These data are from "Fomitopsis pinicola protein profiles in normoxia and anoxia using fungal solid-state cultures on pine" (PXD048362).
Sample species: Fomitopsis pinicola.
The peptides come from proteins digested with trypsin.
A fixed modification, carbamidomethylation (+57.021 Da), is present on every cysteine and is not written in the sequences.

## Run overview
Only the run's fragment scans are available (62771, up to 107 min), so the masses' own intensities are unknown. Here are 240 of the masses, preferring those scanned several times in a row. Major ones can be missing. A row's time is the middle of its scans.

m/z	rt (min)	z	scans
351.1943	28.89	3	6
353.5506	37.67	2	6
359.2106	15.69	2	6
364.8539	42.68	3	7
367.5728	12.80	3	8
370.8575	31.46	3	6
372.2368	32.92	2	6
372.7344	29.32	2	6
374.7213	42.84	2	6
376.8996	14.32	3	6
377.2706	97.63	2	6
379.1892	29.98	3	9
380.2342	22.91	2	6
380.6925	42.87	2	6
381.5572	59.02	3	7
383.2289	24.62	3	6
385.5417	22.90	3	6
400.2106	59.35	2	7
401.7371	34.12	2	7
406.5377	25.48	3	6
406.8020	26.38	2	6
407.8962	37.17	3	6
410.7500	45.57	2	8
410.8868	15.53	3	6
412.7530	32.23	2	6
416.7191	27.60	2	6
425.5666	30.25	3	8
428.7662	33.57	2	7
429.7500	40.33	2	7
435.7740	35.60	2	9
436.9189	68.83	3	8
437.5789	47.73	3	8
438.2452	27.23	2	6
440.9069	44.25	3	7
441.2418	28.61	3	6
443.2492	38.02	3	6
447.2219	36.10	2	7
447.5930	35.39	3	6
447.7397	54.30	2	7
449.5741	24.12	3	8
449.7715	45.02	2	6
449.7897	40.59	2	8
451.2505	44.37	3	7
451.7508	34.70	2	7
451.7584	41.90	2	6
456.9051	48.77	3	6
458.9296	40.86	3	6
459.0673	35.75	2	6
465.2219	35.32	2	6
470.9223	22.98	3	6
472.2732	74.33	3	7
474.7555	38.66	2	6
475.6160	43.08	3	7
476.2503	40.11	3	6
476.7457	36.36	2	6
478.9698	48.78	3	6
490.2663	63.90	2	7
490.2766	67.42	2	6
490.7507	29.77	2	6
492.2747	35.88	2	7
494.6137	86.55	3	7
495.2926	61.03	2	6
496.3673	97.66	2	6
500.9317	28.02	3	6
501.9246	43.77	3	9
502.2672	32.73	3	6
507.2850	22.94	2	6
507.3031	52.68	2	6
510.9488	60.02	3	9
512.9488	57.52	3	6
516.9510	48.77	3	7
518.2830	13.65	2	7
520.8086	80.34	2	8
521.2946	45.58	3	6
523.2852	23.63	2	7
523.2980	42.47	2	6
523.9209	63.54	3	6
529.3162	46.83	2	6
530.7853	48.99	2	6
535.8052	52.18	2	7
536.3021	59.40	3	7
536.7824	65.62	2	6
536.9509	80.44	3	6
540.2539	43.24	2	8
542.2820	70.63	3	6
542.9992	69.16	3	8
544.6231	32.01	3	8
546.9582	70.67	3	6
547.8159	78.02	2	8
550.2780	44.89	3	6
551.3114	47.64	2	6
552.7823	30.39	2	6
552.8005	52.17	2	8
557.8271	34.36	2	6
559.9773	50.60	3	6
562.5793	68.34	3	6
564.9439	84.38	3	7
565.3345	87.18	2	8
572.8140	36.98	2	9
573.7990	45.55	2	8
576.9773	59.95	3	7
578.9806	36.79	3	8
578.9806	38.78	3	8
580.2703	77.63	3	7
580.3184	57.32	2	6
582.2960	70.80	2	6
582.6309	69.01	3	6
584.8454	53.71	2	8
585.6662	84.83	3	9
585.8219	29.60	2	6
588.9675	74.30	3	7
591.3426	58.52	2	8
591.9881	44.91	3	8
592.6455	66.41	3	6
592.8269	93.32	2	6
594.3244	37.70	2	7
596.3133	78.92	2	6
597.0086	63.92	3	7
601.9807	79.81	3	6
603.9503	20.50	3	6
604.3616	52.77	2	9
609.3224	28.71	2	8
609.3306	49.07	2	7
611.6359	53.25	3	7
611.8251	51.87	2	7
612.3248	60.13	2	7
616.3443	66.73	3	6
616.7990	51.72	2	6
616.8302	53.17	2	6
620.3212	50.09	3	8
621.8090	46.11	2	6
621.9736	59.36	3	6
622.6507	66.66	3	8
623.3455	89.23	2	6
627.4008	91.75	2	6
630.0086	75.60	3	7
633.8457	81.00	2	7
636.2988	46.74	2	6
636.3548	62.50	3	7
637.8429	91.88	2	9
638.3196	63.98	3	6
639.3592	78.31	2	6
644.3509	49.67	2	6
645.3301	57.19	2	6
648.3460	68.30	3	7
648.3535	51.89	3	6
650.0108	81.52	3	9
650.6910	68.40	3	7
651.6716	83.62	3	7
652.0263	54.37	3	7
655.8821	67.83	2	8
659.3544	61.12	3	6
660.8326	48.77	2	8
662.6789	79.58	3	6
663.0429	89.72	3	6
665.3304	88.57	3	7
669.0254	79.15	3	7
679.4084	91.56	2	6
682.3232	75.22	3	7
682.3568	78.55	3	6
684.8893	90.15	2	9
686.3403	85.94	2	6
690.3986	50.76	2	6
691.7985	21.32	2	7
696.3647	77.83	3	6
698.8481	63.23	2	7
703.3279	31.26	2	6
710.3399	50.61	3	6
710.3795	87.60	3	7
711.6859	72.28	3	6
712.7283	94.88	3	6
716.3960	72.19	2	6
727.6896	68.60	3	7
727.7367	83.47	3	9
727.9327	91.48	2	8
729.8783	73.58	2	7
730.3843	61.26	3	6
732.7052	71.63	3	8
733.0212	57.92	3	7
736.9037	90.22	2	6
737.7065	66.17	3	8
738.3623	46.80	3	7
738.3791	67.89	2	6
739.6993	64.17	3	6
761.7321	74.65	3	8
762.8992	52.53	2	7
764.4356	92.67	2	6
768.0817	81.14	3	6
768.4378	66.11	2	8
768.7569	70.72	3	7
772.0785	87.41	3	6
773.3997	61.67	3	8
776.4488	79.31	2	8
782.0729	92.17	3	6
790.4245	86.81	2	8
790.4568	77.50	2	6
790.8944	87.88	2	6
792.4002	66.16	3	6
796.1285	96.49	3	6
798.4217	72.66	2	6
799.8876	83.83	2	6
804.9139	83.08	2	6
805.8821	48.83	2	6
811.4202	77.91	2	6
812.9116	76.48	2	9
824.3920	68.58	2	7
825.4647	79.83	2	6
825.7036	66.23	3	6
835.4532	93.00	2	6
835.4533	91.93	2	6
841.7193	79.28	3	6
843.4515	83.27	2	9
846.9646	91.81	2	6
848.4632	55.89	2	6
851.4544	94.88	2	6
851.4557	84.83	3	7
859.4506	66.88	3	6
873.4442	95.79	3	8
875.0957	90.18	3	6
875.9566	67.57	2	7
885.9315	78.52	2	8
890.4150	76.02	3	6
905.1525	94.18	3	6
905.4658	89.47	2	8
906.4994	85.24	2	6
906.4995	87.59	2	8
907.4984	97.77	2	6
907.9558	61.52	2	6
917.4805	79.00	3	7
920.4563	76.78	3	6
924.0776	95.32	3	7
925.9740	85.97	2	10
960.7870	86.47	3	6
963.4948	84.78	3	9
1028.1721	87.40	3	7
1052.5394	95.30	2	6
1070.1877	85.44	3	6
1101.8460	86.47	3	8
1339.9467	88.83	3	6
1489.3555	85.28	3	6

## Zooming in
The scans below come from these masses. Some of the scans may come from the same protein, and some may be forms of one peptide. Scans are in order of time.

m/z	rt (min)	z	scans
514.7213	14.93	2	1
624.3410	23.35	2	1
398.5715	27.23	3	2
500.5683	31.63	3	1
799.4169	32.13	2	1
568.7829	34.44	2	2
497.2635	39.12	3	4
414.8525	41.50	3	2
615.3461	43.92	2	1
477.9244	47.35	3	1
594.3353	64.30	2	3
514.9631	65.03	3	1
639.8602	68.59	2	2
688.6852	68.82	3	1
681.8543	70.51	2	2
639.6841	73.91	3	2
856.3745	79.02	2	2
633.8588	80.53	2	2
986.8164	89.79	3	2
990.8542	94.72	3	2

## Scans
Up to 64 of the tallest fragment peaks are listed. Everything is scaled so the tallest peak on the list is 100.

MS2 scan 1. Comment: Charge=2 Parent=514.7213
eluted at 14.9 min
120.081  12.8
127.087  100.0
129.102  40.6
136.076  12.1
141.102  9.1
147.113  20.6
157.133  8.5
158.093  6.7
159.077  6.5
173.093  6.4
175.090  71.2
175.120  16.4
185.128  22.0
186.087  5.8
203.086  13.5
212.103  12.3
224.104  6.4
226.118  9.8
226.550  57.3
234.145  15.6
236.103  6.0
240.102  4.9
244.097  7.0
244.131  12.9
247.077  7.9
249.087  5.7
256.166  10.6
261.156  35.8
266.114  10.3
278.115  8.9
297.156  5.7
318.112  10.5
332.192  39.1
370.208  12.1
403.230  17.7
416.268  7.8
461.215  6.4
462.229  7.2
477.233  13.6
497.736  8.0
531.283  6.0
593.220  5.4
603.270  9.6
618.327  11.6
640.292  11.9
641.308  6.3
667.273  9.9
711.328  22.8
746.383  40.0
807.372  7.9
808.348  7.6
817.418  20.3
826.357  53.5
Interpreted peaks:
147.113 y1 +K
234.145 y2 +S
477.233 y4 +NE
640.292 y5 +Y
711.328 y6 +A
826.357 y7 +D
203.086 b2 +AM
318.112 b3 +D
129.102 y1-18
808.348 y7-18
175.090 a2
136.076 Y immonium
ID: AMDAYNESK (confident)
Protein: 3-beta hydroxysteroid dehydrogenase/isomerase domain-containing protein (FOMPIDRAFT_1032342, S8DV93, Fomitopsis schrenkii)

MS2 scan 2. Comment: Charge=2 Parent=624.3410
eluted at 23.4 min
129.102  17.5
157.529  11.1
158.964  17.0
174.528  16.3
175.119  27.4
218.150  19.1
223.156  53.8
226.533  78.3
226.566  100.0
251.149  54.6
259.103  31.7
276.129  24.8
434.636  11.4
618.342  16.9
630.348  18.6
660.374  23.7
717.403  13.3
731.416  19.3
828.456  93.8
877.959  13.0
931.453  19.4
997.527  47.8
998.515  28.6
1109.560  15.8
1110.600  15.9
Interpreted peaks:
218.150 y2 +AK
630.348 y6
997.527 y10
1110.600 y11 +L
251.149 b2 +HL
618.342 b6
931.453 b9 +PDT
129.102 y1-18
223.156 a2
ID: HLGPVNPDTVAK (fairly confident)
Protein: L-lactate dehydrogenase (cytochrome) (FOMPIDRAFT_1049707, S8FG25, Fomitopsis schrenkii)

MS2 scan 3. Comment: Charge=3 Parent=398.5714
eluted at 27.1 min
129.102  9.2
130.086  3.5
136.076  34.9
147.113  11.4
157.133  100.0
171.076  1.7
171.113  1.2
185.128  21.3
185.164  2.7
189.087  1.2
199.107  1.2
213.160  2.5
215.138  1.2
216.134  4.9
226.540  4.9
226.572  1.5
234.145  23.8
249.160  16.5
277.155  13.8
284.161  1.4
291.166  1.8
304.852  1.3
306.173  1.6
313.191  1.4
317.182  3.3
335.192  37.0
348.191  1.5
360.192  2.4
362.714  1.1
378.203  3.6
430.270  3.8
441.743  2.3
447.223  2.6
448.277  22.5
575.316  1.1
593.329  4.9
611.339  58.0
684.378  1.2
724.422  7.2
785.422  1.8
Interpreted peaks:
684.378 y6
785.422 y7 +T
441.743 y8(2+) +P
213.160 b2 +VL
185.164 a2
ID: VLVPTSTHIAR (fairly confident)
Protein: Isocitrate lyase (FOMPIDRAFT_1022413, S8EJF0, Fomitopsis schrenkii)
Likely also present: ALYLTSK [z=2] - y1 147.113, b2 185.128, y2 234.145, y3 335.192, b3 348.191, y4 448.277, y5 611.339, y6 724.422

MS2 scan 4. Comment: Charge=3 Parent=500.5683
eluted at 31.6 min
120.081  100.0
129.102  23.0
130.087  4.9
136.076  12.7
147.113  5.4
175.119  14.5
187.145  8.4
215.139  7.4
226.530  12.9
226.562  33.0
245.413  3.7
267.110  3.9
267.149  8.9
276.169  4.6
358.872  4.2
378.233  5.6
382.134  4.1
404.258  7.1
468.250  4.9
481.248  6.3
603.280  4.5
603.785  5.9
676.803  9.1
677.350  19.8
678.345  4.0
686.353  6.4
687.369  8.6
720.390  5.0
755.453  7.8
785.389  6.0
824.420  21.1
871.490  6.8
Interpreted peaks:
175.119 y1 +R
276.169 y2 +T
404.258 y3 +K
677.350 y6 +GTD
824.420 y7 +F
481.248 y8(2+) +H
603.280 y10(2+) +DE
676.803 y11(2+) +F
267.149 a2
267.110 internal-EH
382.134 internal-DEH
120.081 F immonium
603.785 y10(2+) 13C
ID: FFDEHFGTDKTR (confident)
Protein: 3-beta hydroxysteroid dehydrogenase/isomerase domain-containing protein (FOMPIDRAFT_1032342, S8DV93, Fomitopsis schrenkii)

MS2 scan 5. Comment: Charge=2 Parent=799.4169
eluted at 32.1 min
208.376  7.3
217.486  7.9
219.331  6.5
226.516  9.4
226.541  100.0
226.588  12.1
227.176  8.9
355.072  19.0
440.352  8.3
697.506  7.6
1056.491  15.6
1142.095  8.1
Interpreted peaks:
1056.491 y12
227.176 b2 +IL
ID: ILTTLSAGSSSTSSTGK (tentative)
Protein: Isocitrate lyase (FOMPIDRAFT_1022413, S8EJF0, Fomitopsis schrenkii), if the peptide is right

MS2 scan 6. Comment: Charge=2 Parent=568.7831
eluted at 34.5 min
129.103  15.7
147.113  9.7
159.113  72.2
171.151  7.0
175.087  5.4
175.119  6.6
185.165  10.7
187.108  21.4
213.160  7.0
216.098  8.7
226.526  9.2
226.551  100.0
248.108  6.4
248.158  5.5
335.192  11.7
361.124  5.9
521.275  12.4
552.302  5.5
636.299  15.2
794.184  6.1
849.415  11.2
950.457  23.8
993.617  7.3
Interpreted peaks:
147.113 y1 +K
248.158 y2 +T
335.192 y3 +S
521.275 y4 +W
636.299 y5 +D
849.415 y7 +NV
950.457 y8 +T
187.108 b2 +SV
129.103 y1-18
159.113 a2
216.098 internal-TN
ID: SVTNVDWSTK (confident)
Protein: L-lactate dehydrogenase (cytochrome) (FOMPIDRAFT_1049707, S8FG25, Fomitopsis schrenkii)

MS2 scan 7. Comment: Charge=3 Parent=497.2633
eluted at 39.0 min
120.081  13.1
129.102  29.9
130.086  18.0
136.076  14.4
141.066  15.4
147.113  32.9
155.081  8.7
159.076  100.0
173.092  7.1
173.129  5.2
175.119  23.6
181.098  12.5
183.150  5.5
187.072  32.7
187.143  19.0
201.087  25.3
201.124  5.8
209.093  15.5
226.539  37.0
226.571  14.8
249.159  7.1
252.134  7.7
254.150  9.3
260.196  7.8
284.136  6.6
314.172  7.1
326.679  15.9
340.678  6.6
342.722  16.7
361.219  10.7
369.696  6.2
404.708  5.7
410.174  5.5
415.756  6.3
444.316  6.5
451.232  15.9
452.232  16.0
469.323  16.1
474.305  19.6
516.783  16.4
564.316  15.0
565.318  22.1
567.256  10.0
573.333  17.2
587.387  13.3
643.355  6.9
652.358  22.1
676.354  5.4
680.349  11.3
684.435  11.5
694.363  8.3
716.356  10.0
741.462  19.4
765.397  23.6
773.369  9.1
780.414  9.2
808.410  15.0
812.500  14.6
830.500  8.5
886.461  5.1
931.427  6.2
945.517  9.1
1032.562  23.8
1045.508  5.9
Interpreted peaks:
175.119 y1 +R
361.219 y3 +SV
945.517 y9
1032.562 y10 +S
516.783 y10(2+)
652.358 y13(2+) +TAV
187.072 b2 +GE
643.355 y13-18(2+)
159.076 a2
ID: GETAVSAGGRDKSVR (tentative)
Protein: Uncharacterized protein (FOMPIDRAFT_1136627, S8DPX2, Fomitopsis schrenkii), if the peptide is right
Likely also present: HRGDTLAGPLLSVR [z=3] - y4 474.305, y5 587.387, b6 680.349, y7 741.462, b8 808.410, y8 812.500

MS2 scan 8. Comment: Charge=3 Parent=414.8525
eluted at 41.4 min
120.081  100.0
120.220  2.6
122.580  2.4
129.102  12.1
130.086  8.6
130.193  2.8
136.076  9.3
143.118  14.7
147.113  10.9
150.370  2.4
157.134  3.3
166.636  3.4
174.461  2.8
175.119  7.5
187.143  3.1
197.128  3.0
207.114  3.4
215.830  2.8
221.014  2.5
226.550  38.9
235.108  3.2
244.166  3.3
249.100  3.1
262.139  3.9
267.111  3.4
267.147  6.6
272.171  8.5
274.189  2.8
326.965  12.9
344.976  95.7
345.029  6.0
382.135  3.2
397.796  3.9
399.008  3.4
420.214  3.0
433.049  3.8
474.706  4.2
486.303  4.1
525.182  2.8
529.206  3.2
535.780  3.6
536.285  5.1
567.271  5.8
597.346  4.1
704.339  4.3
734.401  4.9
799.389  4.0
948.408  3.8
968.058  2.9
Against scan 4, the neutral mass is about 257.15 Da lighter. Moved by the same mass, divided by the ion's charge: scan 4's y3 to 147.113 (y1 here), y6 to 420.214 (y4 here), y7 to 567.271 (y5 here), y10(2+) to 474.706 (y8(2+) here).
Interpreted peaks:
147.113 y1 +K
262.139 y2 +D
420.214 y4 +GT
567.271 y5 +F
704.339 y6 +H
948.408 y8 +DE
474.706 y8(2+)
129.102 y1-18
130.086 y1-17
267.147 a2
382.135 internal-DEH
529.206 internal-FDEH
120.081 F immonium
ID: FFDEHFGTDK (confident)
Protein: 3-beta hydroxysteroid dehydrogenase/isomerase domain-containing protein (FOMPIDRAFT_1032342, S8DV93, Fomitopsis schrenkii)

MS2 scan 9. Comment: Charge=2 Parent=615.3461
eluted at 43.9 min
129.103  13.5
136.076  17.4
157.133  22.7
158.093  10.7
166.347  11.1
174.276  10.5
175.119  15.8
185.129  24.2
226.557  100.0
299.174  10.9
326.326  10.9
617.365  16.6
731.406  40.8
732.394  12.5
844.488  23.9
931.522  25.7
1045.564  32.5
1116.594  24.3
Interpreted peaks:
175.119 y1 +R
617.365 y5
731.406 y6 +N
844.488 y7 +L
931.522 y8 +S
1045.564 y9 +N
1116.594 y10 +A
185.129 b2 +IA
299.174 b3 +N
158.093 y1-17
157.133 a2
ID: IANSLNTVIER (confident)
Protein: Importin N-terminal domain-containing protein (FOMPIDRAFT_1159700, S8EHJ7, Fomitopsis schrenkii)

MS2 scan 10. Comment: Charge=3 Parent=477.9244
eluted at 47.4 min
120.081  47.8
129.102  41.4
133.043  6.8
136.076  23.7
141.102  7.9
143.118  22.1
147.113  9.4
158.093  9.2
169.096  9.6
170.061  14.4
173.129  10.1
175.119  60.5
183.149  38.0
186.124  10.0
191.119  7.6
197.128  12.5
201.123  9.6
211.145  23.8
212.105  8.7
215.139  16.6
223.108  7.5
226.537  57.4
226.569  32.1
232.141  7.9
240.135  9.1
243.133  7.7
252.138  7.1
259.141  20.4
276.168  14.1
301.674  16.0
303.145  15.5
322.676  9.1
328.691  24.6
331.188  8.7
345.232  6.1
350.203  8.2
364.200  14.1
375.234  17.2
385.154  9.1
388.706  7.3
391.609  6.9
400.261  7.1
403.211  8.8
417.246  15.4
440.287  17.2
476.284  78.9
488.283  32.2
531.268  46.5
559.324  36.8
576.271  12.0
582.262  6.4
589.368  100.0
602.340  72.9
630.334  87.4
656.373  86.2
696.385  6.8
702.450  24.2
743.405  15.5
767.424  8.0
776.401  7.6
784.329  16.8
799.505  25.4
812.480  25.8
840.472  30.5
Interpreted peaks:
175.119 y1 +R
417.246 y3 +LE
488.283 y4 +A
559.324 y5 +A
656.373 y6 +P
328.691 y6(2+)
743.405 y7 +S
186.124 b2 +GK
776.401 b7
158.093 y1-17
169.096 b2-17
240.135 internal-PAA
120.081 F immonium
ID: GKFDQLSPAALER (confident)
Protein: 3-beta hydroxysteroid dehydrogenase/isomerase domain-containing protein (FOMPIDRAFT_1032342, S8DV93, Fomitopsis schrenkii)
Likely also present: YRPNVPIITVTR [z=3] - y2 276.168, y3 375.234, y4 476.284, b4 531.268, y5 589.368, b5 630.334, y6 702.450, y7 799.505, b7 840.472

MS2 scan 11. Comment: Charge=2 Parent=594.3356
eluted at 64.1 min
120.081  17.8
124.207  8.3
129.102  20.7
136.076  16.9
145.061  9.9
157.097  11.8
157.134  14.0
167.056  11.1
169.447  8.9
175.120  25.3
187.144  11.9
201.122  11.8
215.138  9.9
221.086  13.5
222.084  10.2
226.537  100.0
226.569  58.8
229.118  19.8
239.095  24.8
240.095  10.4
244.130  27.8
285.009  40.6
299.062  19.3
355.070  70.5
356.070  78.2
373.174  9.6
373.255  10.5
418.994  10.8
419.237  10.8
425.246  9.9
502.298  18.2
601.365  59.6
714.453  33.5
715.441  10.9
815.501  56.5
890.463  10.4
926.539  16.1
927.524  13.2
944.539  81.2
Interpreted peaks:
175.120 y1 +R
373.255 y3 +VV
502.298 y4 +E
601.365 y5 +V
714.453 y6 +L
815.501 y7 +T
944.539 y8 +E
145.061 b2 +SG
244.130 b3 +V
373.174 b4 +E
926.539 y8-18
927.524 y8-17
ID: SGVETLVEVVR (confident)
Protein: L-lactate dehydrogenase (cytochrome) (FOMPIDRAFT_1049707, S8FG25, Fomitopsis schrenkii)

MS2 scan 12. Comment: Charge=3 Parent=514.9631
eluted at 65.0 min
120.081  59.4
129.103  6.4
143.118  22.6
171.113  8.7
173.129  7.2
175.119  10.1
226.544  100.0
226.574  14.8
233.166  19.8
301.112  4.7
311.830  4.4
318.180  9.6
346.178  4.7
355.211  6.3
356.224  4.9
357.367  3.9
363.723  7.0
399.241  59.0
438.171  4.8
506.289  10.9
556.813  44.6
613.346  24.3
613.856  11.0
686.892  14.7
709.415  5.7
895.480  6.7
Interpreted peaks:
175.119 y1 +R
363.723 y6(2+)
399.241 y7(2+) +A
506.289 y9(2+) +VD
556.813 y10(2+) +T
686.892 y12(2+) +FI
171.113 b2 +GL
318.180 b3 +F
709.415 y6-17
355.211 y6-17(2+)
895.480 y8-17
143.118 a2
120.081 F immonium
ID: GLFITVDAPQLGRR (confident)
Protein: L-lactate dehydrogenase (cytochrome) (FOMPIDRAFT_1049707, S8FG25, Fomitopsis schrenkii)

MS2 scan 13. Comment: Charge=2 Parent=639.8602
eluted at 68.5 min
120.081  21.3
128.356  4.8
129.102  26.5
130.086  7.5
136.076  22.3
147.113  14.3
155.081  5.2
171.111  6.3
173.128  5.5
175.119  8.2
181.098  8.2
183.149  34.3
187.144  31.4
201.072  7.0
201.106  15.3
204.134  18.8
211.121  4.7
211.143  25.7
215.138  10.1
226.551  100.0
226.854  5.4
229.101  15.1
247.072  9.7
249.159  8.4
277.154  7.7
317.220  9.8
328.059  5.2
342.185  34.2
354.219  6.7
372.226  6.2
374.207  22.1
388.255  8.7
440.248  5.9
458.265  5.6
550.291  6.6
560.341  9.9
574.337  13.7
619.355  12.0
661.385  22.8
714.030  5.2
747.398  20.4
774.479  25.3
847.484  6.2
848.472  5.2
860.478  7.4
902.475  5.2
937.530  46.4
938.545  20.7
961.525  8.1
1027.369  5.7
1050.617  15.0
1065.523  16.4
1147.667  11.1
Interpreted peaks:
147.113 y1 +K
204.134 y2 +G
317.220 y3 +L
388.255 y4 +A
560.341 y6 +AT
661.385 y7 +T
774.479 y8 +I
937.530 y9 +Y
1050.617 y10 +I
1147.667 y11 +P
574.337 y11(2+)
229.101 b2 +MP
342.185 b3 +I
129.102 y1-18
130.086 y1-17
201.106 a2
374.207 internal-PIY
136.076 Y immonium
ID: MPIYITATALGK (confident)
Protein: L-lactate dehydrogenase (cytochrome) (FOMPIDRAFT_1049707, S8FG25, Fomitopsis schrenkii)

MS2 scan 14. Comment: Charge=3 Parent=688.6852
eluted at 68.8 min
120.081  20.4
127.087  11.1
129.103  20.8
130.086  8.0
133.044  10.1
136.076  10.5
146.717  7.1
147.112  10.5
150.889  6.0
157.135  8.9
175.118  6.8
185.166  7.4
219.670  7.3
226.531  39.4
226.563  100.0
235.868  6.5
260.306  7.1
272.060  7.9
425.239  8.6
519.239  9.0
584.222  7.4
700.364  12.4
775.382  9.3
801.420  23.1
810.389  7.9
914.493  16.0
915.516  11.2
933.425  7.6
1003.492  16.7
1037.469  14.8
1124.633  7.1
Interpreted peaks:
147.112 y1 +K
700.364 y6
801.420 y7 +T
914.493 y8 +L
1037.469 b11
519.239 b11(2+)
129.103 y1-18
130.086 y1-17
120.081 F immonium
ID: IGPSHQAGSDSLLTASTFFK (fairly confident)
Protein: poly(A)-specific ribonuclease (DAEQUDRAFT_732031, A0A165LWG9, Daedalea quercina)

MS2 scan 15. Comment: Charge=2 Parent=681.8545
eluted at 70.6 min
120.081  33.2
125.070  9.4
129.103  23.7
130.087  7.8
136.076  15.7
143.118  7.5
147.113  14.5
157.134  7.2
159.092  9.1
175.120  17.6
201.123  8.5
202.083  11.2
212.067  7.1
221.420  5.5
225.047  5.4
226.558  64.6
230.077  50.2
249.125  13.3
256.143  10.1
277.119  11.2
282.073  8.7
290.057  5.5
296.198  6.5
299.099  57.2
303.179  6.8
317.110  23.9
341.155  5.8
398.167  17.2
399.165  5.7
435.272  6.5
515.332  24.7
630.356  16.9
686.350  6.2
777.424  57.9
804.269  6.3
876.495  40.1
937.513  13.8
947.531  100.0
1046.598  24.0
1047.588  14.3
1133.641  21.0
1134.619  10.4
Interpreted peaks:
175.120 y1 +R
303.179 y2 +Q
515.332 y4 +IV
630.356 y5 +D
777.424 y6 +F
876.495 y7 +V
947.531 y8 +A
1046.598 y9 +V
1133.641 y10 +S
230.077 b2 +ND
317.110 b3 +S
212.067 b2-18
299.099 b3-18
398.167 b4-18
202.083 a2
120.081 F immonium
ID: NDSVAVFDIVQR (confident)
Protein: 3-beta hydroxysteroid dehydrogenase/isomerase domain-containing protein (FOMPIDRAFT_1032342, S8DV93, Fomitopsis schrenkii)

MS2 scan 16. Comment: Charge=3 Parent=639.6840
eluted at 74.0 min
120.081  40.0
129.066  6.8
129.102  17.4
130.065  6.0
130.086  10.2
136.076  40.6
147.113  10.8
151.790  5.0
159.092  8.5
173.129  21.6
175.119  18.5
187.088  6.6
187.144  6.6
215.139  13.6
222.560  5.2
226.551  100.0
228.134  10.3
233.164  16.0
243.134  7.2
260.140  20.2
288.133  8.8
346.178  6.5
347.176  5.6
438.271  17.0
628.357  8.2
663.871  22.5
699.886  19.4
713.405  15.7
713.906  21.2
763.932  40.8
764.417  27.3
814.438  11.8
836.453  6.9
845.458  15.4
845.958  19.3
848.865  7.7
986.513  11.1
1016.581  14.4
Interpreted peaks:
175.119 y1 +R
986.513 y10
628.357 y12(2+) +LR
663.871 y13(2+) +A
713.405 y14(2+) +V
763.932 y15(2+) +T
845.458 y16(2+) +Y
228.134 b3 +GGL
814.438 b17(2+)
836.453 y16-18(2+)
699.886 b14-18(2+)
129.066 internal-AG
120.081 F immonium
136.076 Y immonium
713.906 y14(2+) 13C
845.958 y16(2+) 13C
ID: GGLYTVALRPAGLFGPGDR (fairly confident)
Protein: 3-beta hydroxysteroid dehydrogenase/isomerase domain-containing protein (FOMPIDRAFT_1032342, S8DV93, Fomitopsis schrenkii)

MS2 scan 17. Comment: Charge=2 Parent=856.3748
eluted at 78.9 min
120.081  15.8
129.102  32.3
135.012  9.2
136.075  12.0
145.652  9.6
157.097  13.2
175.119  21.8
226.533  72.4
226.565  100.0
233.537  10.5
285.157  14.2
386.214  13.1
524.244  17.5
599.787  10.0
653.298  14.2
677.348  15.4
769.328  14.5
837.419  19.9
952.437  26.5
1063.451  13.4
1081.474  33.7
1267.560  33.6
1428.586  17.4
Interpreted peaks:
175.119 y1 +R
524.244 y4 +AYD
653.298 y5 +E
837.419 y7 +AL
952.437 y8 +D
1081.474 y9 +E
1267.560 y10 +W
157.097 b2 +GV
285.157 b3 +Q
1063.451 y9-18
769.328 y12-18(2+)
129.102 a2
136.075 Y immonium
ID: GVQCWEDALEAYDR (confident)
Protein: L-lactate dehydrogenase (cytochrome) (FOMPIDRAFT_1049707, S8FG25, Fomitopsis schrenkii)

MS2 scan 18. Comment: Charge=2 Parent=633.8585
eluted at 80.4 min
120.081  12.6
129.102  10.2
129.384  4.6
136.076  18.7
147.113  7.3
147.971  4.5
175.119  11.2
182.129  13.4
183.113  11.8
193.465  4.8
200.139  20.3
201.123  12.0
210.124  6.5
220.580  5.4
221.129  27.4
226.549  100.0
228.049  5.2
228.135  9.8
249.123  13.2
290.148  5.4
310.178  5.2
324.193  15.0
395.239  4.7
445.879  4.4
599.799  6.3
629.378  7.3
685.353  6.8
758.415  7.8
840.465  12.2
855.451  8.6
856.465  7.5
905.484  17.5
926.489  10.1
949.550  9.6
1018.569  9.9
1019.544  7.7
Interpreted peaks:
147.113 y1 +K
310.178 y2 +Y
685.353 y5 +FEV
855.451 y7 +GL
926.489 y8 +A
228.135 b2 +QV
129.102 y1-18
210.124 b2-18
324.193 b3-17
840.465 b8-18
200.139 a2
120.081 F immonium
136.076 Y immonium
ID: QVLAGLFEVYK (confident)
Protein: 3-beta hydroxysteroid dehydrogenase/isomerase domain-containing protein (FOMPIDRAFT_1032342, S8DV93, Fomitopsis schrenkii)

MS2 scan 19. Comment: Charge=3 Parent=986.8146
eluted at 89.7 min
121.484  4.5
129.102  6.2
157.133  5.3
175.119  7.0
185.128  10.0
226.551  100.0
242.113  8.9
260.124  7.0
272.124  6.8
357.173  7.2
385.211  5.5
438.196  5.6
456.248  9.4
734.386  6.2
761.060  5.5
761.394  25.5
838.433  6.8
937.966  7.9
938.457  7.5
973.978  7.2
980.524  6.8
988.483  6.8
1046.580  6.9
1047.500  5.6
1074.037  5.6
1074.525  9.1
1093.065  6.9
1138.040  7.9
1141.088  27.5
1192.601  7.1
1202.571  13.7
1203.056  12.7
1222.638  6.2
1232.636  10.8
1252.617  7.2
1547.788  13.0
Interpreted peaks:
175.119 y1 +R
1047.500 y8
1232.636 y10 +GK
937.966 y18(2+)
1138.040 y22(2+)
1202.571 y23(2+) +E
185.128 b2 +AL
385.211 b4 +AE
456.248 b5 +A
157.133 a2
272.124 internal-AEA
ID: ALAEAVEEAEAGGASAAEVGKVESEWLER (fairly confident)
Protein: Isocitrate lyase (FOMPIDRAFT_1022413, S8EJF0, Fomitopsis schrenkii)

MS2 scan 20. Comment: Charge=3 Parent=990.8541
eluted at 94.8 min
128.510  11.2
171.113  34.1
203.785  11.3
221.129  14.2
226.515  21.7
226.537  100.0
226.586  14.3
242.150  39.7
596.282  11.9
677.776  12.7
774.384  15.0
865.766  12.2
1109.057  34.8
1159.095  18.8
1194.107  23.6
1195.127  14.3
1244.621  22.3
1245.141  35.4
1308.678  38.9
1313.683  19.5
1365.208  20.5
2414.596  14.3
Interpreted peaks:
774.384 y7
1109.057 y20(2+)
1194.107 y22(2+) +AV
1244.621 y23(2+) +T
1308.678 y25(2+) +GA
1365.208 y26(2+) +L
171.113 b2 +AV
242.150 b3 +A
ID: AVALGATAVGIGRPFLYAFSAYGQEGVER (fairly confident)
Protein: L-lactate dehydrogenase (cytochrome) (FOMPIDRAFT_1049707, S8FG25, Fomitopsis schrenkii)

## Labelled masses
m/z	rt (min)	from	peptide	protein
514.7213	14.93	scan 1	AMDAYNESK	3-beta hydroxysteroid dehydrogenase/isomerase domain-containing protein (S8DV93)
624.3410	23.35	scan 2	HLGPVNPDTVAK	L-lactate dehydrogenase (cytochrome) (S8FG25)
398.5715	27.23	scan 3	VLVPTSTHIAR	Isocitrate lyase (S8EJF0)
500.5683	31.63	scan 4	FFDEHFGTDKTR	3-beta hydroxysteroid dehydrogenase/isomerase domain-containing protein (S8DV93)
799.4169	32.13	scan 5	ILTTLSAGSSSTSSTGK (uncertain)	Isocitrate lyase (S8EJF0), if the peptide is right
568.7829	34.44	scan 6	SVTNVDWSTK	L-lactate dehydrogenase (cytochrome) (S8FG25)
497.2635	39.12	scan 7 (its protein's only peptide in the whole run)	GETAVSAGGRDKSVR (uncertain)	Uncharacterized protein (S8DPX2), if the peptide is right (rests on one peptide)
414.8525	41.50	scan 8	FFDEHFGTDK	3-beta hydroxysteroid dehydrogenase/isomerase domain-containing protein (S8DV93)
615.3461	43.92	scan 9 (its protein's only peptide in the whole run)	IANSLNTVIER	Importin N-terminal domain-containing protein (S8EHJ7) (rests on one peptide)
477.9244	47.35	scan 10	GKFDQLSPAALER	3-beta hydroxysteroid dehydrogenase/isomerase domain-containing protein (S8DV93)
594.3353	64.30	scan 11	SGVETLVEVVR	L-lactate dehydrogenase (cytochrome) (S8FG25)
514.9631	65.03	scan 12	GLFITVDAPQLGRR	L-lactate dehydrogenase (cytochrome) (S8FG25)
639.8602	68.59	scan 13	MPIYITATALGK	L-lactate dehydrogenase (cytochrome) (S8FG25)
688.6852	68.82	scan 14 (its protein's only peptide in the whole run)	IGPSHQAGSDSLLTASTFFK	poly(A)-specific ribonuclease (A0A165LWG9) (rests on one peptide)
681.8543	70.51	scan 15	NDSVAVFDIVQR	3-beta hydroxysteroid dehydrogenase/isomerase domain-containing protein (S8DV93)
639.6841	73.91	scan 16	GGLYTVALRPAGLFGPGDR	3-beta hydroxysteroid dehydrogenase/isomerase domain-containing protein (S8DV93)
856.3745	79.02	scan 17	GVQCWEDALEAYDR	L-lactate dehydrogenase (cytochrome) (S8FG25)
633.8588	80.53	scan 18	QVLAGLFEVYK	3-beta hydroxysteroid dehydrogenase/isomerase domain-containing protein (S8DV93)
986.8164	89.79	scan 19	ALAEAVEEAEAGGASAAEVGKVESEWLER	Isocitrate lyase (S8EJF0)
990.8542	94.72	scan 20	AVALGATAVGIGRPFLYAFSAYGQEGVER	L-lactate dehydrogenase (cytochrome) (S8FG25)

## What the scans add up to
- Scans 1, 4, 8, 10, 15, 16 and 18: 7 peptides of 3-beta hydroxysteroid dehydrogenase/isomerase domain-containing protein (FOMPIDRAFT_1032342, S8DV93, Fomitopsis schrenkii). These scans cover residues 30-41, 137-145, 159-188, 294-306 and 339-350 of its 433 residues.
- Scans 2, 6, 11, 12, 13, 17 and 20: 7 peptides of L-lactate dehydrogenase (cytochrome) (FOMPIDRAFT_1049707, S8FG25, Fomitopsis schrenkii). These scans cover residues 74-85, 161-170, 178-189, 260-273, 336-349, 369-379 and 411-439 of its 505 residues.
- Scans 3 and 19: 2 peptides of Isocitrate lyase (FOMPIDRAFT_1022413, S8EJF0, Fomitopsis schrenkii). These scans cover residues 252-262 and 316-344 of its 579 residues. Scan 5 may belong here too.